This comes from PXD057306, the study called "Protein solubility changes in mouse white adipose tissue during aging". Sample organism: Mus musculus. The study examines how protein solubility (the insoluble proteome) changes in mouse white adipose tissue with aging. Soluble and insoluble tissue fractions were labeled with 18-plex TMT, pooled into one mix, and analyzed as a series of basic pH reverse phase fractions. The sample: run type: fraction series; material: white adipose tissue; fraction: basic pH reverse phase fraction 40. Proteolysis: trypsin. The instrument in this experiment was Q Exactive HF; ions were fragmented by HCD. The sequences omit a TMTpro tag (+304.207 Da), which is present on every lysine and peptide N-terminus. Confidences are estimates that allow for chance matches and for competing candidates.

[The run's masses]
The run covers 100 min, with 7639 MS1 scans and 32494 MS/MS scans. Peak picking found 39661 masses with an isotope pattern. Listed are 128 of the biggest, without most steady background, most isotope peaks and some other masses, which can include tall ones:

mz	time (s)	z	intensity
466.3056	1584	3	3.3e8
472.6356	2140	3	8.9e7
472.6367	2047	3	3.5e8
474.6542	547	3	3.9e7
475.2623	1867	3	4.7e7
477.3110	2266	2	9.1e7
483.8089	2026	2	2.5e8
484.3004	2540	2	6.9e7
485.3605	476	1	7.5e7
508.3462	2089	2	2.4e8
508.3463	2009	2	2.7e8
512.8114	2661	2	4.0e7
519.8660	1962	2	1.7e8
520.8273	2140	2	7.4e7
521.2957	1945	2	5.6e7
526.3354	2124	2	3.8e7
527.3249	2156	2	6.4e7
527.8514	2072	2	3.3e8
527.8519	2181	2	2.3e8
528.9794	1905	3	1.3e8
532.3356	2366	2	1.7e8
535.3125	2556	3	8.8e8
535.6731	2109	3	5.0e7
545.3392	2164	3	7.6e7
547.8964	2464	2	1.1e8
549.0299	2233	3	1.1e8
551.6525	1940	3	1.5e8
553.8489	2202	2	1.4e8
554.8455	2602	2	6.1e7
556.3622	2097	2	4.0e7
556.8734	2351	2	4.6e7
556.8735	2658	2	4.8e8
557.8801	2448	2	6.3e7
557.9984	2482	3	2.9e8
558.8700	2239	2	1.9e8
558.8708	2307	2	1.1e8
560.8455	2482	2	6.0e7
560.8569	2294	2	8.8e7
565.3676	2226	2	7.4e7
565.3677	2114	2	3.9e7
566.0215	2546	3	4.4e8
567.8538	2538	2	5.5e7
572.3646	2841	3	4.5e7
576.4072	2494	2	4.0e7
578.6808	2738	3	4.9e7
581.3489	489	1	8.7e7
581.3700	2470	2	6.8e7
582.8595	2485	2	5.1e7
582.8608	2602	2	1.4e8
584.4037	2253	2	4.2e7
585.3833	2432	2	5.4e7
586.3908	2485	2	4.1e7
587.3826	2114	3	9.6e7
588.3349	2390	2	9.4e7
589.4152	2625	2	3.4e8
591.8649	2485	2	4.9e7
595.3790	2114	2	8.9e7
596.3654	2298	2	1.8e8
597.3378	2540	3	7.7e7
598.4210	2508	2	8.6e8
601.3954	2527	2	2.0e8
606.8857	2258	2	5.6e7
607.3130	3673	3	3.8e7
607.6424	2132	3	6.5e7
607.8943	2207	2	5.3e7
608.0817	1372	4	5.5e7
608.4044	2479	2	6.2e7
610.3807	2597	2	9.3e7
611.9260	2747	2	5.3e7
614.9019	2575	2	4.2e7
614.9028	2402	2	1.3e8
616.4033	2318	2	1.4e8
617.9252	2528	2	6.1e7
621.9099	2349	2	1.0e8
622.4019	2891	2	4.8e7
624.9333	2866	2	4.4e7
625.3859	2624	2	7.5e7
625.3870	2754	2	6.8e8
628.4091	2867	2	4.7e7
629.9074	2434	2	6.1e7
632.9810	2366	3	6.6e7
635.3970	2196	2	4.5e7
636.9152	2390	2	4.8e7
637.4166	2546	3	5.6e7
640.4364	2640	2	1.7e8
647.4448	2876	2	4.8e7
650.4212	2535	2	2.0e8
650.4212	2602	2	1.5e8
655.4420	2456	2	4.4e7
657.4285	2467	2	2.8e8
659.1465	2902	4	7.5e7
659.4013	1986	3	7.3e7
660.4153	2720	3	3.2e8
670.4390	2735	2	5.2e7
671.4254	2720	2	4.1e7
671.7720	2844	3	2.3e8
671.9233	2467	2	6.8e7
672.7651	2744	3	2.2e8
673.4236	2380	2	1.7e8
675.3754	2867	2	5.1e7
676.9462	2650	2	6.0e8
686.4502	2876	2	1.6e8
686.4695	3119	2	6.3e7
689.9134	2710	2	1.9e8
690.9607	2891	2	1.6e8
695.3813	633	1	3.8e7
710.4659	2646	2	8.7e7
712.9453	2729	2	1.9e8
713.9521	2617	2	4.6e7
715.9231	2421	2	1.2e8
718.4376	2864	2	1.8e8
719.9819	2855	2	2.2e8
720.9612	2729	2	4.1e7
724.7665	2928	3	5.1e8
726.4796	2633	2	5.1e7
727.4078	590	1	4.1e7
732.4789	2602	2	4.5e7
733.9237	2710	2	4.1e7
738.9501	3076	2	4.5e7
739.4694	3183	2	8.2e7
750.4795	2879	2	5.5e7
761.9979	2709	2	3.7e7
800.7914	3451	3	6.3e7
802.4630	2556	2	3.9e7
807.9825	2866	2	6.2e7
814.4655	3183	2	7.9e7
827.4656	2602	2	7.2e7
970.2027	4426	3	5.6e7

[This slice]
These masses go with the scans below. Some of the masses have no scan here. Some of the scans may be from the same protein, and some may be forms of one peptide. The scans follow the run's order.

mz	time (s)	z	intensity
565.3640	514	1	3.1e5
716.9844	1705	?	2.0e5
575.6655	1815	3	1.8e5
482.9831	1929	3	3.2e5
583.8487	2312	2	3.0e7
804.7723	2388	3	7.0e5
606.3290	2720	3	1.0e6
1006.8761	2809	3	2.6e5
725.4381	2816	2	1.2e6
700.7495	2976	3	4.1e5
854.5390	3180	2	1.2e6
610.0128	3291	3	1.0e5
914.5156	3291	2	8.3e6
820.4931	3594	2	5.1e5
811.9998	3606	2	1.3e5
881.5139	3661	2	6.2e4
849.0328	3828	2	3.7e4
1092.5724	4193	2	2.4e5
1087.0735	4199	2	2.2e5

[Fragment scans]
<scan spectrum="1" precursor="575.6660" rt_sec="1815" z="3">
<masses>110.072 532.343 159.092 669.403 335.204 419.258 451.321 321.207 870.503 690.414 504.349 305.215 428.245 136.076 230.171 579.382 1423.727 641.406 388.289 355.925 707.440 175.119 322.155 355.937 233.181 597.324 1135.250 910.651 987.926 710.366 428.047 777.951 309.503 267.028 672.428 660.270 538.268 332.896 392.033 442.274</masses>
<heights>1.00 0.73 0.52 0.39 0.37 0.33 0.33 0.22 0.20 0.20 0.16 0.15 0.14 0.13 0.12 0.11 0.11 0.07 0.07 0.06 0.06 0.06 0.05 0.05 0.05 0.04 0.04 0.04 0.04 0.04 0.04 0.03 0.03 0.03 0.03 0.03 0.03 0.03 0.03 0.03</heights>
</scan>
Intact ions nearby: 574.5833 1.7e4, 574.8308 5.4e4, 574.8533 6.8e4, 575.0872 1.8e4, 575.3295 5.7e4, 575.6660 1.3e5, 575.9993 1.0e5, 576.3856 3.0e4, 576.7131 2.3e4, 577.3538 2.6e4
Call: NLHWYQQK
Estimated confidence: confident, 99%
Protein: Immunoglobulin kappa chain variable 5-43 (Igkv5-43, A0A0B4J1J2)
Peak annotations: [(110.072, "Imm-H"), (532.343, "b2"), (159.092, "Imm-W"), (669.403, "b3"), (335.204, "b3(2+)"), (419.258, "b1"), (451.321, "y1"), (870.503, "y4"), (690.414, "y3-17"), (504.349, "a2"), (305.215, "whole tag"), (428.245, "b4(2+)"), (136.076, "Imm-Y"), (579.382, "y2"), (641.406, "a3"), (707.440, "y3"), (597.324, "y6(2+)")]

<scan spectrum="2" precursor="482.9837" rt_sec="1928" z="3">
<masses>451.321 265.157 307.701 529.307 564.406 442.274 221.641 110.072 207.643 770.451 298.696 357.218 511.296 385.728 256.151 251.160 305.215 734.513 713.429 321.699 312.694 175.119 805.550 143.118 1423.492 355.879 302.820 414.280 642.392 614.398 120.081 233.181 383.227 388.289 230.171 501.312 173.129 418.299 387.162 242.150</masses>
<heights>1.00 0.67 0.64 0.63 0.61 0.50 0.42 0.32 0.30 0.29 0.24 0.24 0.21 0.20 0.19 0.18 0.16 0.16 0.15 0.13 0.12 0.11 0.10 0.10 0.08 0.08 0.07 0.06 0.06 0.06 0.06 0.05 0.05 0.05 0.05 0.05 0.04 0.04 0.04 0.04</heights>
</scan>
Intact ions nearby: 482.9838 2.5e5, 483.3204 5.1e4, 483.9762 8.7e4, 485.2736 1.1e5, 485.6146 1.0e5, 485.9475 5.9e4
Call: HSIAGIIK
Estimated confidence: confident, 99%
Protein: Tyrosine-protein kinase Fer (Fer, P70451)
Peak annotations: [(451.321, "y1"), (265.157, "b2(2+)"), (529.307, "b2"), (564.406, "y2"), (442.274, "b1"), (221.641, "b1(2+)"), (110.072, "Imm-H"), (770.451, "b5"), (357.218, "b4(2+)"), (511.296, "b2-18"), (385.728, "b5(2+)"), (256.151, "b2-18(2+)"), (305.215, "whole tag"), (734.513, "y4"), (713.429, "b4"), (321.699, "b3(2+)"), (312.694, "b3-18(2+)"), (805.550, "y5"), (414.280, "a1"), (642.392, "b3"), (614.398, "a3"), (501.312, "a2"), (242.150, "int(IAG)")]

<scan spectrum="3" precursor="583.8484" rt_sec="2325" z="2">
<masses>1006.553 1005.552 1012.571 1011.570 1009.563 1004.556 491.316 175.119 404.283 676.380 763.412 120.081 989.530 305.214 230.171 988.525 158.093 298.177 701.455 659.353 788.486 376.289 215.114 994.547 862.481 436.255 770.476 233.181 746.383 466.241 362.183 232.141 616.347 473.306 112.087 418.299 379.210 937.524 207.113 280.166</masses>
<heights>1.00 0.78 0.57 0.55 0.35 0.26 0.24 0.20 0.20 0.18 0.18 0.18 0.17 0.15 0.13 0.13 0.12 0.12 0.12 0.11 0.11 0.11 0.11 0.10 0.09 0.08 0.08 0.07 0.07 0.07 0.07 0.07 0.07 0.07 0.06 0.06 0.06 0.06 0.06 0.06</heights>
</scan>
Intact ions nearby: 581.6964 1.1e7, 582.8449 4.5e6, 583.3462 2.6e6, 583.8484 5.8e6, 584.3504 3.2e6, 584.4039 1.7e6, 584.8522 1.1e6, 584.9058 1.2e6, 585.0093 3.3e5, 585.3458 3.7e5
Call: VSPLSFGR
Estimated confidence: confident, 99%
Protein: Caveolae-associated protein 2 (Cavin2, Q63918)
Peak annotations: [(491.316, "b2"), (175.119, "y1"), (404.283, "b1"), (676.380, "y6"), (763.412, "y7"), (120.081, "Imm-F"), (305.214, "whole tag"), (158.093, "y1-17"), (298.177, "int(SPL)"), (701.455, "b4"), (659.353, "y6-17"), (788.486, "b5"), (376.289, "a1"), (215.114, "y2-17"), (770.476, "b5-18"), (746.383, "y7-17"), (466.241, "y4"), (362.183, "y3-17"), (232.141, "y2"), (473.306, "b2-18"), (112.087, "Imm-R-17"), (379.210, "y3"), (280.166, "int(SPL-18)")]

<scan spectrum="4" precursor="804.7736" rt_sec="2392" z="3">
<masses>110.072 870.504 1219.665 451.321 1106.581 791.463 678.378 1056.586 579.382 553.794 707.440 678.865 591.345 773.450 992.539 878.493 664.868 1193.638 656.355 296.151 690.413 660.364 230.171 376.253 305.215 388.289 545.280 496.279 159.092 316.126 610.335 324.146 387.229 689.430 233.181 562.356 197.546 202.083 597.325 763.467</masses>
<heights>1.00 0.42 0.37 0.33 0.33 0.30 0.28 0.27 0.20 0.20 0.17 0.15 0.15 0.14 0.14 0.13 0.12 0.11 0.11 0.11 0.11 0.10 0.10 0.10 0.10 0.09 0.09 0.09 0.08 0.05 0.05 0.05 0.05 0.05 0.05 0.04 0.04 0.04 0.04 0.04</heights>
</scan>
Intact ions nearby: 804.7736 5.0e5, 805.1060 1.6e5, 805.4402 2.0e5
Against scan 1, this peptide measures about 687.32 Da heavier. The peaks in common include scan 1's y1, y2, y3, y4 and y6(2+). Moved by the same mass, divided by the ion's charge: scan 1's b1 to 1106.581 (b8 here), b2 to 1219.665 (b9 here), b3(2+) to 678.865 (b10(2+) here).
Call: ASQSISNNLHWYQQK
Estimated confidence: confident, 99%
Protein: Immunoglobulin kappa chain variable 5-43 (Igkv5-43, A0A0B4J1J2)
Peak annotations: [(110.072, "Imm-H"), (870.504, "y4"), (1219.665, "b9"), (451.321, "y1"), (1106.581, "b8"), (791.463, "b5"), (678.378, "b4"), (1056.586, "y5"), (579.382, "y2"), (707.440, "y3"), (678.865, "b10(2+)"), (591.345, "b3"), (773.450, "b5-18"), (992.539, "b7"), (878.493, "b6"), (1193.638, "y6"), (296.151, "int(HW-28)"), (690.413, "y3-17"), (660.364, "b4-18"), (376.253, "b1"), (305.215, "whole tag"), (159.092, "Imm-W"), (316.126, "int(SNN)"), (324.146, "int(HW)"), (689.430, "y3-18"), (562.356, "y2-17"), (202.083, "int(SN)"), (597.325, "y6(2+)"), (763.467, "a5")]

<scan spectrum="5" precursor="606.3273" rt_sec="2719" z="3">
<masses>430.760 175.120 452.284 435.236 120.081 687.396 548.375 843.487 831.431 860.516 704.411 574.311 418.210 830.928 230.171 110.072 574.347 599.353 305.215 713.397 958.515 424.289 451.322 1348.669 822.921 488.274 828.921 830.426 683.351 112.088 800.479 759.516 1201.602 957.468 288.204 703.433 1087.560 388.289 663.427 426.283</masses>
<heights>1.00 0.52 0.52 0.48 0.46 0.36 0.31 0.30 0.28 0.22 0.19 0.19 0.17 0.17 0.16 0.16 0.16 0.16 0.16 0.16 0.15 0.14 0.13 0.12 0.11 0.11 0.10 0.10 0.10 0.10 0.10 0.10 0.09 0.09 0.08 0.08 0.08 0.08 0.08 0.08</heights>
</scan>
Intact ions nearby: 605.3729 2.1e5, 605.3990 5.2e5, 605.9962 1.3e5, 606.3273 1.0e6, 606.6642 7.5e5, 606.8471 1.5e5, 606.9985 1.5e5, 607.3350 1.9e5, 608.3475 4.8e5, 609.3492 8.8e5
Call: FFNEDGVIRPYR
Estimated confidence: confident, 99%
Protein: Intermembrane lipid transfer protein VPS13A (Vps13a, Q5H8C4)
Peak annotations: [(430.760, "y7(2+)"), (175.120, "y1"), (452.284, "b1"), (435.236, "y3"), (120.081, "Imm-F"), (687.396, "y5-17"), (843.487, "y7-17"), (860.516, "y7"), (574.311, "y4-17"), (418.210, "y3-17"), (599.353, "b2"), (305.215, "whole tag"), (713.397, "b3"), (958.515, "y8-17"), (424.289, "a1"), (1348.669, "y11-17"), (488.274, "y8(2+)"), (683.351, "y11(2+)"), (112.088, "Imm-R-17"), (1201.602, "y10-17"), (957.468, "b5"), (1087.560, "y9-17"), (426.283, "int(GVIR)")]

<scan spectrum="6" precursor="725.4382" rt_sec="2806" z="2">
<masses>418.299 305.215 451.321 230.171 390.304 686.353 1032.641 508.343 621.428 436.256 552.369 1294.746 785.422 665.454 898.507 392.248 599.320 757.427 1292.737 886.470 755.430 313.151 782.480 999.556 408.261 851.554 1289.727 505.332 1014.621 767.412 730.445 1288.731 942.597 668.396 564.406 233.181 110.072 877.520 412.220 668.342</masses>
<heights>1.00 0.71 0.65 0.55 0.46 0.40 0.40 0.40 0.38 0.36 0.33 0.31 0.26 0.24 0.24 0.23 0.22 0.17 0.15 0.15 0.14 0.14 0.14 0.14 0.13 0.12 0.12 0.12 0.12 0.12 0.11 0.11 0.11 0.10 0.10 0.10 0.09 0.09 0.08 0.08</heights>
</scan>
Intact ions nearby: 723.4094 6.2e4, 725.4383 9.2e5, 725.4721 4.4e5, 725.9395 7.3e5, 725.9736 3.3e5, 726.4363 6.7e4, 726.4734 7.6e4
Call: MYSVLTK
Estimated confidence: confident, 99%
Protein: Rab3 GTPase-activating protein catalytic subunit (Rab3gap1, Q80UJ7)
Peak annotations: [(305.215, "whole tag"), (451.321, "y1"), (686.353, "b3"), (436.256, "b1"), (552.369, "y2"), (785.422, "b4"), (665.454, "y3"), (898.507, "b5"), (599.320, "b2"), (757.427, "a4"), (999.556, "b6"), (408.261, "a1"), (851.554, "y5"), (1014.621, "y6"), (767.412, "b4-18"), (668.342, "b3-18")]
Looks chimeric with: SLYSMIK/2 at m/z 725.44, with b2 505.332, y2 564.406, b3 668.396, b4 755.430, y4 782.480, b5 886.470

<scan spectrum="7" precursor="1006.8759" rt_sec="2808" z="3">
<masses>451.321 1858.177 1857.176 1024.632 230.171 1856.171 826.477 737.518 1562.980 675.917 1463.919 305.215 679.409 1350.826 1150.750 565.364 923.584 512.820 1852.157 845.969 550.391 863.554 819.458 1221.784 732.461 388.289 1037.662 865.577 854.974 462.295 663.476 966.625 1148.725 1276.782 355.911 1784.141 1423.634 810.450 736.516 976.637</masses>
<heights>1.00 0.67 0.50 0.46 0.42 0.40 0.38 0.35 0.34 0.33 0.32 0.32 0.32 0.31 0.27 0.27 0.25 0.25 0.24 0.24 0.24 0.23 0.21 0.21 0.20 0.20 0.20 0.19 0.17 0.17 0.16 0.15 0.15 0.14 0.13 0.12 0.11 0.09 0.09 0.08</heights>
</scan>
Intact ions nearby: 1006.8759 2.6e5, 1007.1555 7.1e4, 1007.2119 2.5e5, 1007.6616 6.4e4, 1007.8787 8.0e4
Call: KGETPPSGTSSAFSSYFNNK
Estimated confidence: fairly confident, 90%
Protein: Disabled homolog 2 (Dab2, P98078)
Peak annotations: [(451.321, "y1"), (1024.632, "b4"), (826.477, "y4"), (737.518, "b1"), (305.215, "whole tag"), (679.409, "y3"), (565.364, "y2"), (923.584, "b3"), (512.820, "b4(2+)"), (845.969, "b12-18(2+)"), (819.458, "b11(2+)"), (854.974, "b12(2+)"), (462.295, "b3(2+)"), (810.450, "b11-18(2+)")]
Looks chimeric with: KQTALAELVK/2 at m/z 1007.15, with y2 550.391, y3 663.476, y5 863.554, b2 865.577, b3 966.625, y6 976.637, b4 1037.662, y8 1148.725, b5 1150.750, b6 1221.784, y9 1276.782, b7 1350.826, b8 1463.919, b9 1562.980

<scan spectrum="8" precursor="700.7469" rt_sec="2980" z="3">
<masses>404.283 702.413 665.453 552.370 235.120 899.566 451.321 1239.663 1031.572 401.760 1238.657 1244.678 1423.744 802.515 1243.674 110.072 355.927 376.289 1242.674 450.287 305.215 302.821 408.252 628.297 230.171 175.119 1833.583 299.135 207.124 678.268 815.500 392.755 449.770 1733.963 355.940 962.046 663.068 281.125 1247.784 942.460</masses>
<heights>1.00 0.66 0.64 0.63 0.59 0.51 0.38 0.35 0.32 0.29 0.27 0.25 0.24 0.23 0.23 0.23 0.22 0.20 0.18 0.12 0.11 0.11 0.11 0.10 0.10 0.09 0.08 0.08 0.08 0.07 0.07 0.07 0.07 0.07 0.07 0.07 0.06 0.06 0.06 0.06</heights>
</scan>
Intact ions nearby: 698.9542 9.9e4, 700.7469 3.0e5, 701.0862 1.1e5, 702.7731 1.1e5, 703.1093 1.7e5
Call: VPSNITDVAPHLTK
Estimated confidence: fairly confident, 90%
Protein: Volume-regulated anion channel subunit LRRC8D (Lrrc8d, Q8BGR2)
Peak annotations: [(404.283, "b1"), (702.413, "b4"), (665.453, "y3"), (552.370, "y2"), (235.120, "int(PH)"), (899.566, "y5"), (451.321, "y1"), (1031.572, "b7"), (401.760, "y4(2+)"), (802.515, "y4"), (110.072, "Imm-H"), (376.289, "a1"), (450.287, "y5(2+)"), (305.215, "whole tag"), (628.297, "int(PSNITD)"), (299.135, "int(PSN)"), (207.124, "int(PH-28)"), (815.500, "b5"), (392.755, "y4-18(2+)"), (281.125, "int(PSN-18)")]

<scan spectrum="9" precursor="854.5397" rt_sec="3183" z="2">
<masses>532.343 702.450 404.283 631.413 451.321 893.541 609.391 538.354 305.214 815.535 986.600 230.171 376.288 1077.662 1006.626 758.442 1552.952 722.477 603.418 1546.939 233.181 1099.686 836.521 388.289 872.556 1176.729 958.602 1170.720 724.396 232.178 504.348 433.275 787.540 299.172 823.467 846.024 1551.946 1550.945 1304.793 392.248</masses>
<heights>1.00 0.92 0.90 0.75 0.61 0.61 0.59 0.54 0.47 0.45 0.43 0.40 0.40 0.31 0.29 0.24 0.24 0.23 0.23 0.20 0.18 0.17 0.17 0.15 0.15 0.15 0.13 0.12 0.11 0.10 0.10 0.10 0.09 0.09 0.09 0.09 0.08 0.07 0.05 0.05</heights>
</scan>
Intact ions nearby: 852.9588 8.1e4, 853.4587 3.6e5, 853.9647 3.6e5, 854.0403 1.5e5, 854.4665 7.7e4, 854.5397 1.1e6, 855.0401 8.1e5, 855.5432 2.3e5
Call: VQVALGNIASK
Estimated confidence: confident, 99%
Protein: Dynactin subunit 3 (Dctn3, Q9Z0Y1)
Peak annotations: [(532.343, "b2"), (702.450, "b4"), (404.283, "b1"), (631.413, "b3"), (451.321, "y1"), (893.541, "y6"), (609.391, "y3"), (538.354, "y2"), (305.214, "whole tag"), (815.535, "b5"), (986.600, "b7"), (376.288, "a1"), (1077.662, "y8"), (1006.626, "y7"), (722.477, "y4"), (603.418, "a3"), (1099.686, "b8"), (836.521, "y5"), (872.556, "b6"), (1176.729, "y9"), (958.602, "a7"), (1170.720, "b9"), (504.348, "a2"), (787.540, "a5"), (299.172, "int(QVA)"), (846.024, "prec-17(2+)"), (1304.793, "y10")]

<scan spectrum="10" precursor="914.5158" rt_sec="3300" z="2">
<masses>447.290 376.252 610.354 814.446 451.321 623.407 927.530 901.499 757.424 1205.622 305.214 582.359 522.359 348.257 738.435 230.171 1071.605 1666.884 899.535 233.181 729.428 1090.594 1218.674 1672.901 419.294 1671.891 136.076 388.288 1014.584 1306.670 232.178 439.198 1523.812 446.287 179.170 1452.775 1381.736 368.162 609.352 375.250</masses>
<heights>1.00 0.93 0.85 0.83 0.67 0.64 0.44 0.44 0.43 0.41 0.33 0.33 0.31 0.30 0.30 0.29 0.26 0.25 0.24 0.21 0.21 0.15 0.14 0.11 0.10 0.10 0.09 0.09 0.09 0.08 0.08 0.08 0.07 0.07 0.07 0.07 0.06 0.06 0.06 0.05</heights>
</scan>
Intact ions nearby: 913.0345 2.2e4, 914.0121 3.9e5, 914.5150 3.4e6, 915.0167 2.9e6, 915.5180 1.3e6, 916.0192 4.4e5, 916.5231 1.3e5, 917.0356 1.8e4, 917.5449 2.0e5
Call: AAYFGIYDTAK
Estimated confidence: confident, 99%
Protein: ADP/ATP translocase 2 (Slc25a5, P51881)
Peak annotations: [(447.290, "b2"), (376.252, "b1"), (610.354, "b3"), (814.446, "b5"), (451.321, "y1"), (623.407, "y3"), (927.530, "b6"), (901.499, "y5"), (757.424, "b4"), (1205.622, "b8"), (305.214, "whole tag"), (582.359, "a3"), (522.359, "y2"), (348.257, "a1"), (738.435, "y4"), (1071.605, "y7"), (899.535, "a6"), (729.428, "a4"), (1090.594, "b7"), (1218.674, "y8"), (419.294, "a2"), (136.076, "Imm-Y"), (1014.584, "y6"), (1306.670, "b9"), (439.198, "int(AYFG)"), (1452.775, "y10"), (1381.736, "y9"), (368.162, "int(YFG)")]

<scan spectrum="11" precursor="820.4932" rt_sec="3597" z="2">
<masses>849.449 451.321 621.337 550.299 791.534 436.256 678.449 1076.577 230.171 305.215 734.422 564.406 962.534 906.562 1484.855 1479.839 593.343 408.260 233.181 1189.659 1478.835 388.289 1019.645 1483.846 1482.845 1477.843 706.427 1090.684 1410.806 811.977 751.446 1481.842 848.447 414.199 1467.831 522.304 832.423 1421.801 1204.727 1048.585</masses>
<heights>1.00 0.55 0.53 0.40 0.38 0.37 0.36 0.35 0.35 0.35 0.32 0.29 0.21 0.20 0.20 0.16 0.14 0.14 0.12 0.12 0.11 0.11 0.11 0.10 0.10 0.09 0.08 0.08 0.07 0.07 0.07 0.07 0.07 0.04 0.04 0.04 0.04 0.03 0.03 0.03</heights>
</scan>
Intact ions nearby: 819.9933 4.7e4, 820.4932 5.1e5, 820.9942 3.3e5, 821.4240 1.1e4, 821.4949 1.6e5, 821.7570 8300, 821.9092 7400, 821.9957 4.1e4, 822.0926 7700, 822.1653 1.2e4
Call: MNALDLNLK
Estimated confidence: confident, 99%
Protein: Heme oxygenase 2 (Hmox2, O70252)
Peak annotations: [(849.449, "b5"), (451.321, "y1"), (621.337, "b3"), (550.299, "b2"), (791.534, "y4"), (436.256, "b1"), (678.449, "y3"), (1076.577, "b7"), (305.215, "whole tag"), (734.422, "b4"), (564.406, "y2"), (962.534, "b6"), (906.562, "y5"), (593.343, "a3"), (408.260, "a1"), (1189.659, "b8"), (1019.645, "y6"), (706.427, "a4"), (1090.684, "y7"), (811.977, "prec-17(2+)"), (414.199, "int(NALD)"), (522.304, "a2"), (832.423, "b5-17"), (1204.727, "y8"), (1048.585, "a7")]

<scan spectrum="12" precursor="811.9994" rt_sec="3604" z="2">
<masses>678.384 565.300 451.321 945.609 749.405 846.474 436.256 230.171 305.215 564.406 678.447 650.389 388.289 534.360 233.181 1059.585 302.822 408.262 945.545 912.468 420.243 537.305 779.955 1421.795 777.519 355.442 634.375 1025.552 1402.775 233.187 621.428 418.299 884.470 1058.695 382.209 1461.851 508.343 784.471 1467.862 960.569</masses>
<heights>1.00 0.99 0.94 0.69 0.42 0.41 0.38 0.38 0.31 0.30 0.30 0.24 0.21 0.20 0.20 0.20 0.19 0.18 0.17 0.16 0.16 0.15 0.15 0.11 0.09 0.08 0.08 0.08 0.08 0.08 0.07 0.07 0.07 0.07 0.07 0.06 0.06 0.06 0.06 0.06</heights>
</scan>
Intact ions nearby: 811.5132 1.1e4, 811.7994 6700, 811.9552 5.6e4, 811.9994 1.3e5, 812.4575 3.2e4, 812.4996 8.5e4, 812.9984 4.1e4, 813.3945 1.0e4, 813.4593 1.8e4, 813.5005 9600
Call: MELPAVNLK
Estimated confidence: confident, 99%
Protein: Type-1 angiotensin II receptor-associated protein (Agtrap, Q9WVK0)
Peak annotations: [(678.384, "b3"), (565.300, "b2"), (451.321, "y1"), (945.609, "y6"), (846.474, "b5"), (436.256, "b1"), (305.215, "whole tag"), (564.406, "y2"), (678.447, "y3"), (650.389, "a3"), (1059.585, "b7"), (408.262, "a1"), (945.545, "b6"), (537.305, "a2"), (777.519, "y4"), (1058.695, "y7"), (382.209, "int(PAVN)")]

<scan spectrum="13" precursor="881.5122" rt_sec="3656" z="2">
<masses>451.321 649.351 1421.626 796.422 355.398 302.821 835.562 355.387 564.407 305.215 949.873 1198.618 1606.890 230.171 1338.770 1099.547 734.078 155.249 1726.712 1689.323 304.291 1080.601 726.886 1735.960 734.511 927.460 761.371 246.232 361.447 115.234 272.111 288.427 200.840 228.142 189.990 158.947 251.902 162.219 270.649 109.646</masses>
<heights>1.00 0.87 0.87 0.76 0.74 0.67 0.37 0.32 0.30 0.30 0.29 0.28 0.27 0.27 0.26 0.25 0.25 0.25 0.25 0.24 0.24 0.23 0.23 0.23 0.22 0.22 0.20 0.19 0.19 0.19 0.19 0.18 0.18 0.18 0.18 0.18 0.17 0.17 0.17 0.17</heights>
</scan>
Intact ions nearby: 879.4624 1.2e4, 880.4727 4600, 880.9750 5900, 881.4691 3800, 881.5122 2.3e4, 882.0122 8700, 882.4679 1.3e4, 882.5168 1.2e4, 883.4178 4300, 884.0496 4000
Call: TNEFMTAVLK
Estimated confidence: confident, 99%
Protein: Ubiquitin-like-conjugating enzyme ATG10 (Atg10, Q8R1P4)
Peak annotations: [(451.321, "y1"), (649.351, "b3"), (796.422, "b4"), (835.562, "y5"), (564.407, "y2"), (305.215, "whole tag"), (1198.618, "b8"), (1099.547, "b7"), (734.511, "y4"), (927.460, "b5")]

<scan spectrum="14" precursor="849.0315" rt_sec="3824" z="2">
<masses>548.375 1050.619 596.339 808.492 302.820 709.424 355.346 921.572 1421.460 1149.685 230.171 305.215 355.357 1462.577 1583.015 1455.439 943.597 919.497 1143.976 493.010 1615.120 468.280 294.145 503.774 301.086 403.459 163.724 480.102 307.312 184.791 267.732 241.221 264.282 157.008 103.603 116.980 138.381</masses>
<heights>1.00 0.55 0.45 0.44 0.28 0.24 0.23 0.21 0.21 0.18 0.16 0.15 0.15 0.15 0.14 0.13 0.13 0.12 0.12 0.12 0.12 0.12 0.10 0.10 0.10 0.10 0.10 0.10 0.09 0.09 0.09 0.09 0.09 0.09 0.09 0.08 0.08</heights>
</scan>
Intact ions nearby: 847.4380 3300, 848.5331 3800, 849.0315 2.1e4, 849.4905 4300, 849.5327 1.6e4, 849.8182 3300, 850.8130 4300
Call: YQLVLEVPK
Estimated confidence: confident, 99%
Protein: Protein-arginine deiminase type-4 (Padi4, Q9Z183)
Peak annotations: [(548.375, "y2"), (1050.619, "b6"), (596.339, "b2"), (808.492, "b4"), (709.424, "b3"), (921.572, "b5"), (1149.685, "b7"), (305.215, "whole tag"), (468.280, "b1")]

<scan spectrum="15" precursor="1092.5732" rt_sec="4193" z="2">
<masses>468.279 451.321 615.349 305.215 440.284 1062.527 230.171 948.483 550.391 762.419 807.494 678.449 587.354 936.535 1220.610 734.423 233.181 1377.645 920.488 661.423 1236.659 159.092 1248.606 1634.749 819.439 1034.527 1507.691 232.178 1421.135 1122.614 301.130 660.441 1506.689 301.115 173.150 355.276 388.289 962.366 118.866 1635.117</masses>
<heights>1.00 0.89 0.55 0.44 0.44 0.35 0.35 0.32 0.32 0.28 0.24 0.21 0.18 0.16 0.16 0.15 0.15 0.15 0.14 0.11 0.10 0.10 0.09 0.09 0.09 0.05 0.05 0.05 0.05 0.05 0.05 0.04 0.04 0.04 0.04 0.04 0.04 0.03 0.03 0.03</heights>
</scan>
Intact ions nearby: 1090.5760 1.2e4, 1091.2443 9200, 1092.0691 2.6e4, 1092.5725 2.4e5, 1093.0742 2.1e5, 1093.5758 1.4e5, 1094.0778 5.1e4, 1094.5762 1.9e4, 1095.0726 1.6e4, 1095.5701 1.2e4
Call: YFFGENWEEQVK
Estimated confidence: confident, 99%
Protein: Heme oxygenase 2 (Hmox2, O70252)
Peak annotations: [(468.279, "b1"), (451.321, "y1"), (615.349, "b2"), (305.215, "whole tag"), (440.284, "a1"), (1062.527, "b6"), (948.483, "b5"), (550.391, "y2"), (762.419, "b3"), (807.494, "y4"), (678.449, "y3"), (587.354, "a2"), (936.535, "y5"), (1220.610, "a7"), (734.423, "a3"), (1377.645, "b8"), (920.488, "a5"), (661.423, "y3-17"), (1236.659, "y7"), (159.092, "Imm-W"), (1248.606, "b7"), (1634.749, "b10"), (819.439, "b4"), (1034.527, "a6"), (1507.691, "b9 iso1"), (1122.614, "y6"), (301.130, "int(NW)"), (660.441, "y3-18"), (1506.689, "b9"), (301.115, "int(GEN)")]

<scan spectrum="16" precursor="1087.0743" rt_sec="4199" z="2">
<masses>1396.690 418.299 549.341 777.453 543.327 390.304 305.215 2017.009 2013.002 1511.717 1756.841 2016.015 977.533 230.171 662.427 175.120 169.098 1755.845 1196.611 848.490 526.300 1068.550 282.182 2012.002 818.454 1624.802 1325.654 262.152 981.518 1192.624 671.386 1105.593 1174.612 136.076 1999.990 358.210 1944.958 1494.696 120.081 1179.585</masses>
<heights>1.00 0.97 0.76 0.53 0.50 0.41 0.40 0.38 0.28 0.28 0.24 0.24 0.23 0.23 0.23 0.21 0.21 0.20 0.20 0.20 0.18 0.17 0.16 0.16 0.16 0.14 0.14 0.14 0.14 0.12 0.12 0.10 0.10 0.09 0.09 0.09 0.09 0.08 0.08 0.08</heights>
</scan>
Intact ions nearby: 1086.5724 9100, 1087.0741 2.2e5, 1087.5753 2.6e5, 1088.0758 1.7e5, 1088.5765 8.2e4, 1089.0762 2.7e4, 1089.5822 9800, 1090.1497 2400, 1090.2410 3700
Call: LMIDAEQSYFQPAISR
Estimated confidence: confident, 99%
Protein: Proline dehydrogenase 1, mitochondrial (Prodh, Q9WU79)
Peak annotations: [(1396.690, "y12"), (418.299, "b1"), (549.341, "b2"), (777.453, "b4"), (543.327, "y5"), (390.304, "a1"), (305.215, "whole tag"), (1511.717, "y13"), (1756.841, "y15 iso1"), (977.533, "b6"), (662.427, "b3"), (175.120, "y1"), (169.098, "int(PA)"), (1755.845, "y15"), (1196.611, "y10"), (848.490, "b5"), (526.300, "y5-17"), (1068.550, "y9"), (282.182, "int(PAI)"), (818.454, "y7"), (1624.802, "y14"), (1325.654, "y11"), (262.152, "y2"), (981.518, "y8"), (1192.624, "b8"), (671.386, "y6"), (1105.593, "b7"), (1174.612, "b8-18"), (136.076, "Imm-Y"), (358.210, "y3-17"), (1494.696, "y13-17"), (120.081, "Imm-F"), (1179.585, "y10-17")]

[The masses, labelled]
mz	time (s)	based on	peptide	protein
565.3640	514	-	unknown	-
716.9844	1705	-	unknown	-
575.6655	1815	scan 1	NLHWYQQK	Igkv5-43
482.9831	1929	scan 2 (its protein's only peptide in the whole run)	HSIAGIIK	Fer (rests on one peptide)
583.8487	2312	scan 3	VSPLSFGR	Cavin2
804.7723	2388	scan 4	ASQSISNNLHWYQQK	Igkv5-43
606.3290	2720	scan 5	FFNEDGVIRPYR	Vps13a
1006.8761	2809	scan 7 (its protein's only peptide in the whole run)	KGETPPSGTSSAFSSYFNNK	Dab2 (rests on one peptide)
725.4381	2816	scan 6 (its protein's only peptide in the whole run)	MYSVLTK	Rab3gap1 (rests on one peptide)
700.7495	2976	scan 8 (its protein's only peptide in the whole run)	VPSNITDVAPHLTK	Lrrc8d (rests on one peptide)
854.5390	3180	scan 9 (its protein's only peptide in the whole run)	VQVALGNIASK	Dctn3 (rests on one peptide)
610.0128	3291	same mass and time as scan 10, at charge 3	AAYFGIYDTAK	Slc25a5
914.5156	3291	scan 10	AAYFGIYDTAK	Slc25a5
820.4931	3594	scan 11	MNALDLNLK	Hmox2
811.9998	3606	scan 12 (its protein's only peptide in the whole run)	MELPAVNLK	Agtrap (rests on one peptide)
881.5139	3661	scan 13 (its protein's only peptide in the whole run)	TNEFMTAVLK	Atg10 (rests on one peptide)
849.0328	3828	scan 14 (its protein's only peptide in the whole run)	YQLVLEVPK	Padi4 (rests on one peptide)
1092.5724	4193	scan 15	YFFGENWEEQVK	Hmox2
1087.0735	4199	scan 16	LMIDAEQSYFQPAISR	Prodh

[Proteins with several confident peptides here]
- Scans 1 and 4: 2 peptides of Immunoglobulin kappa chain variable 5-43 (Igkv5-43, A0A0B4J1J2). These scans cover residues 45-59 of its 115 residues.
- Scans 11 and 15: 2 peptides of Heme oxygenase 2 (Hmox2, O70252). These scans cover residues 114-125 and 205-213 of its 315 residues.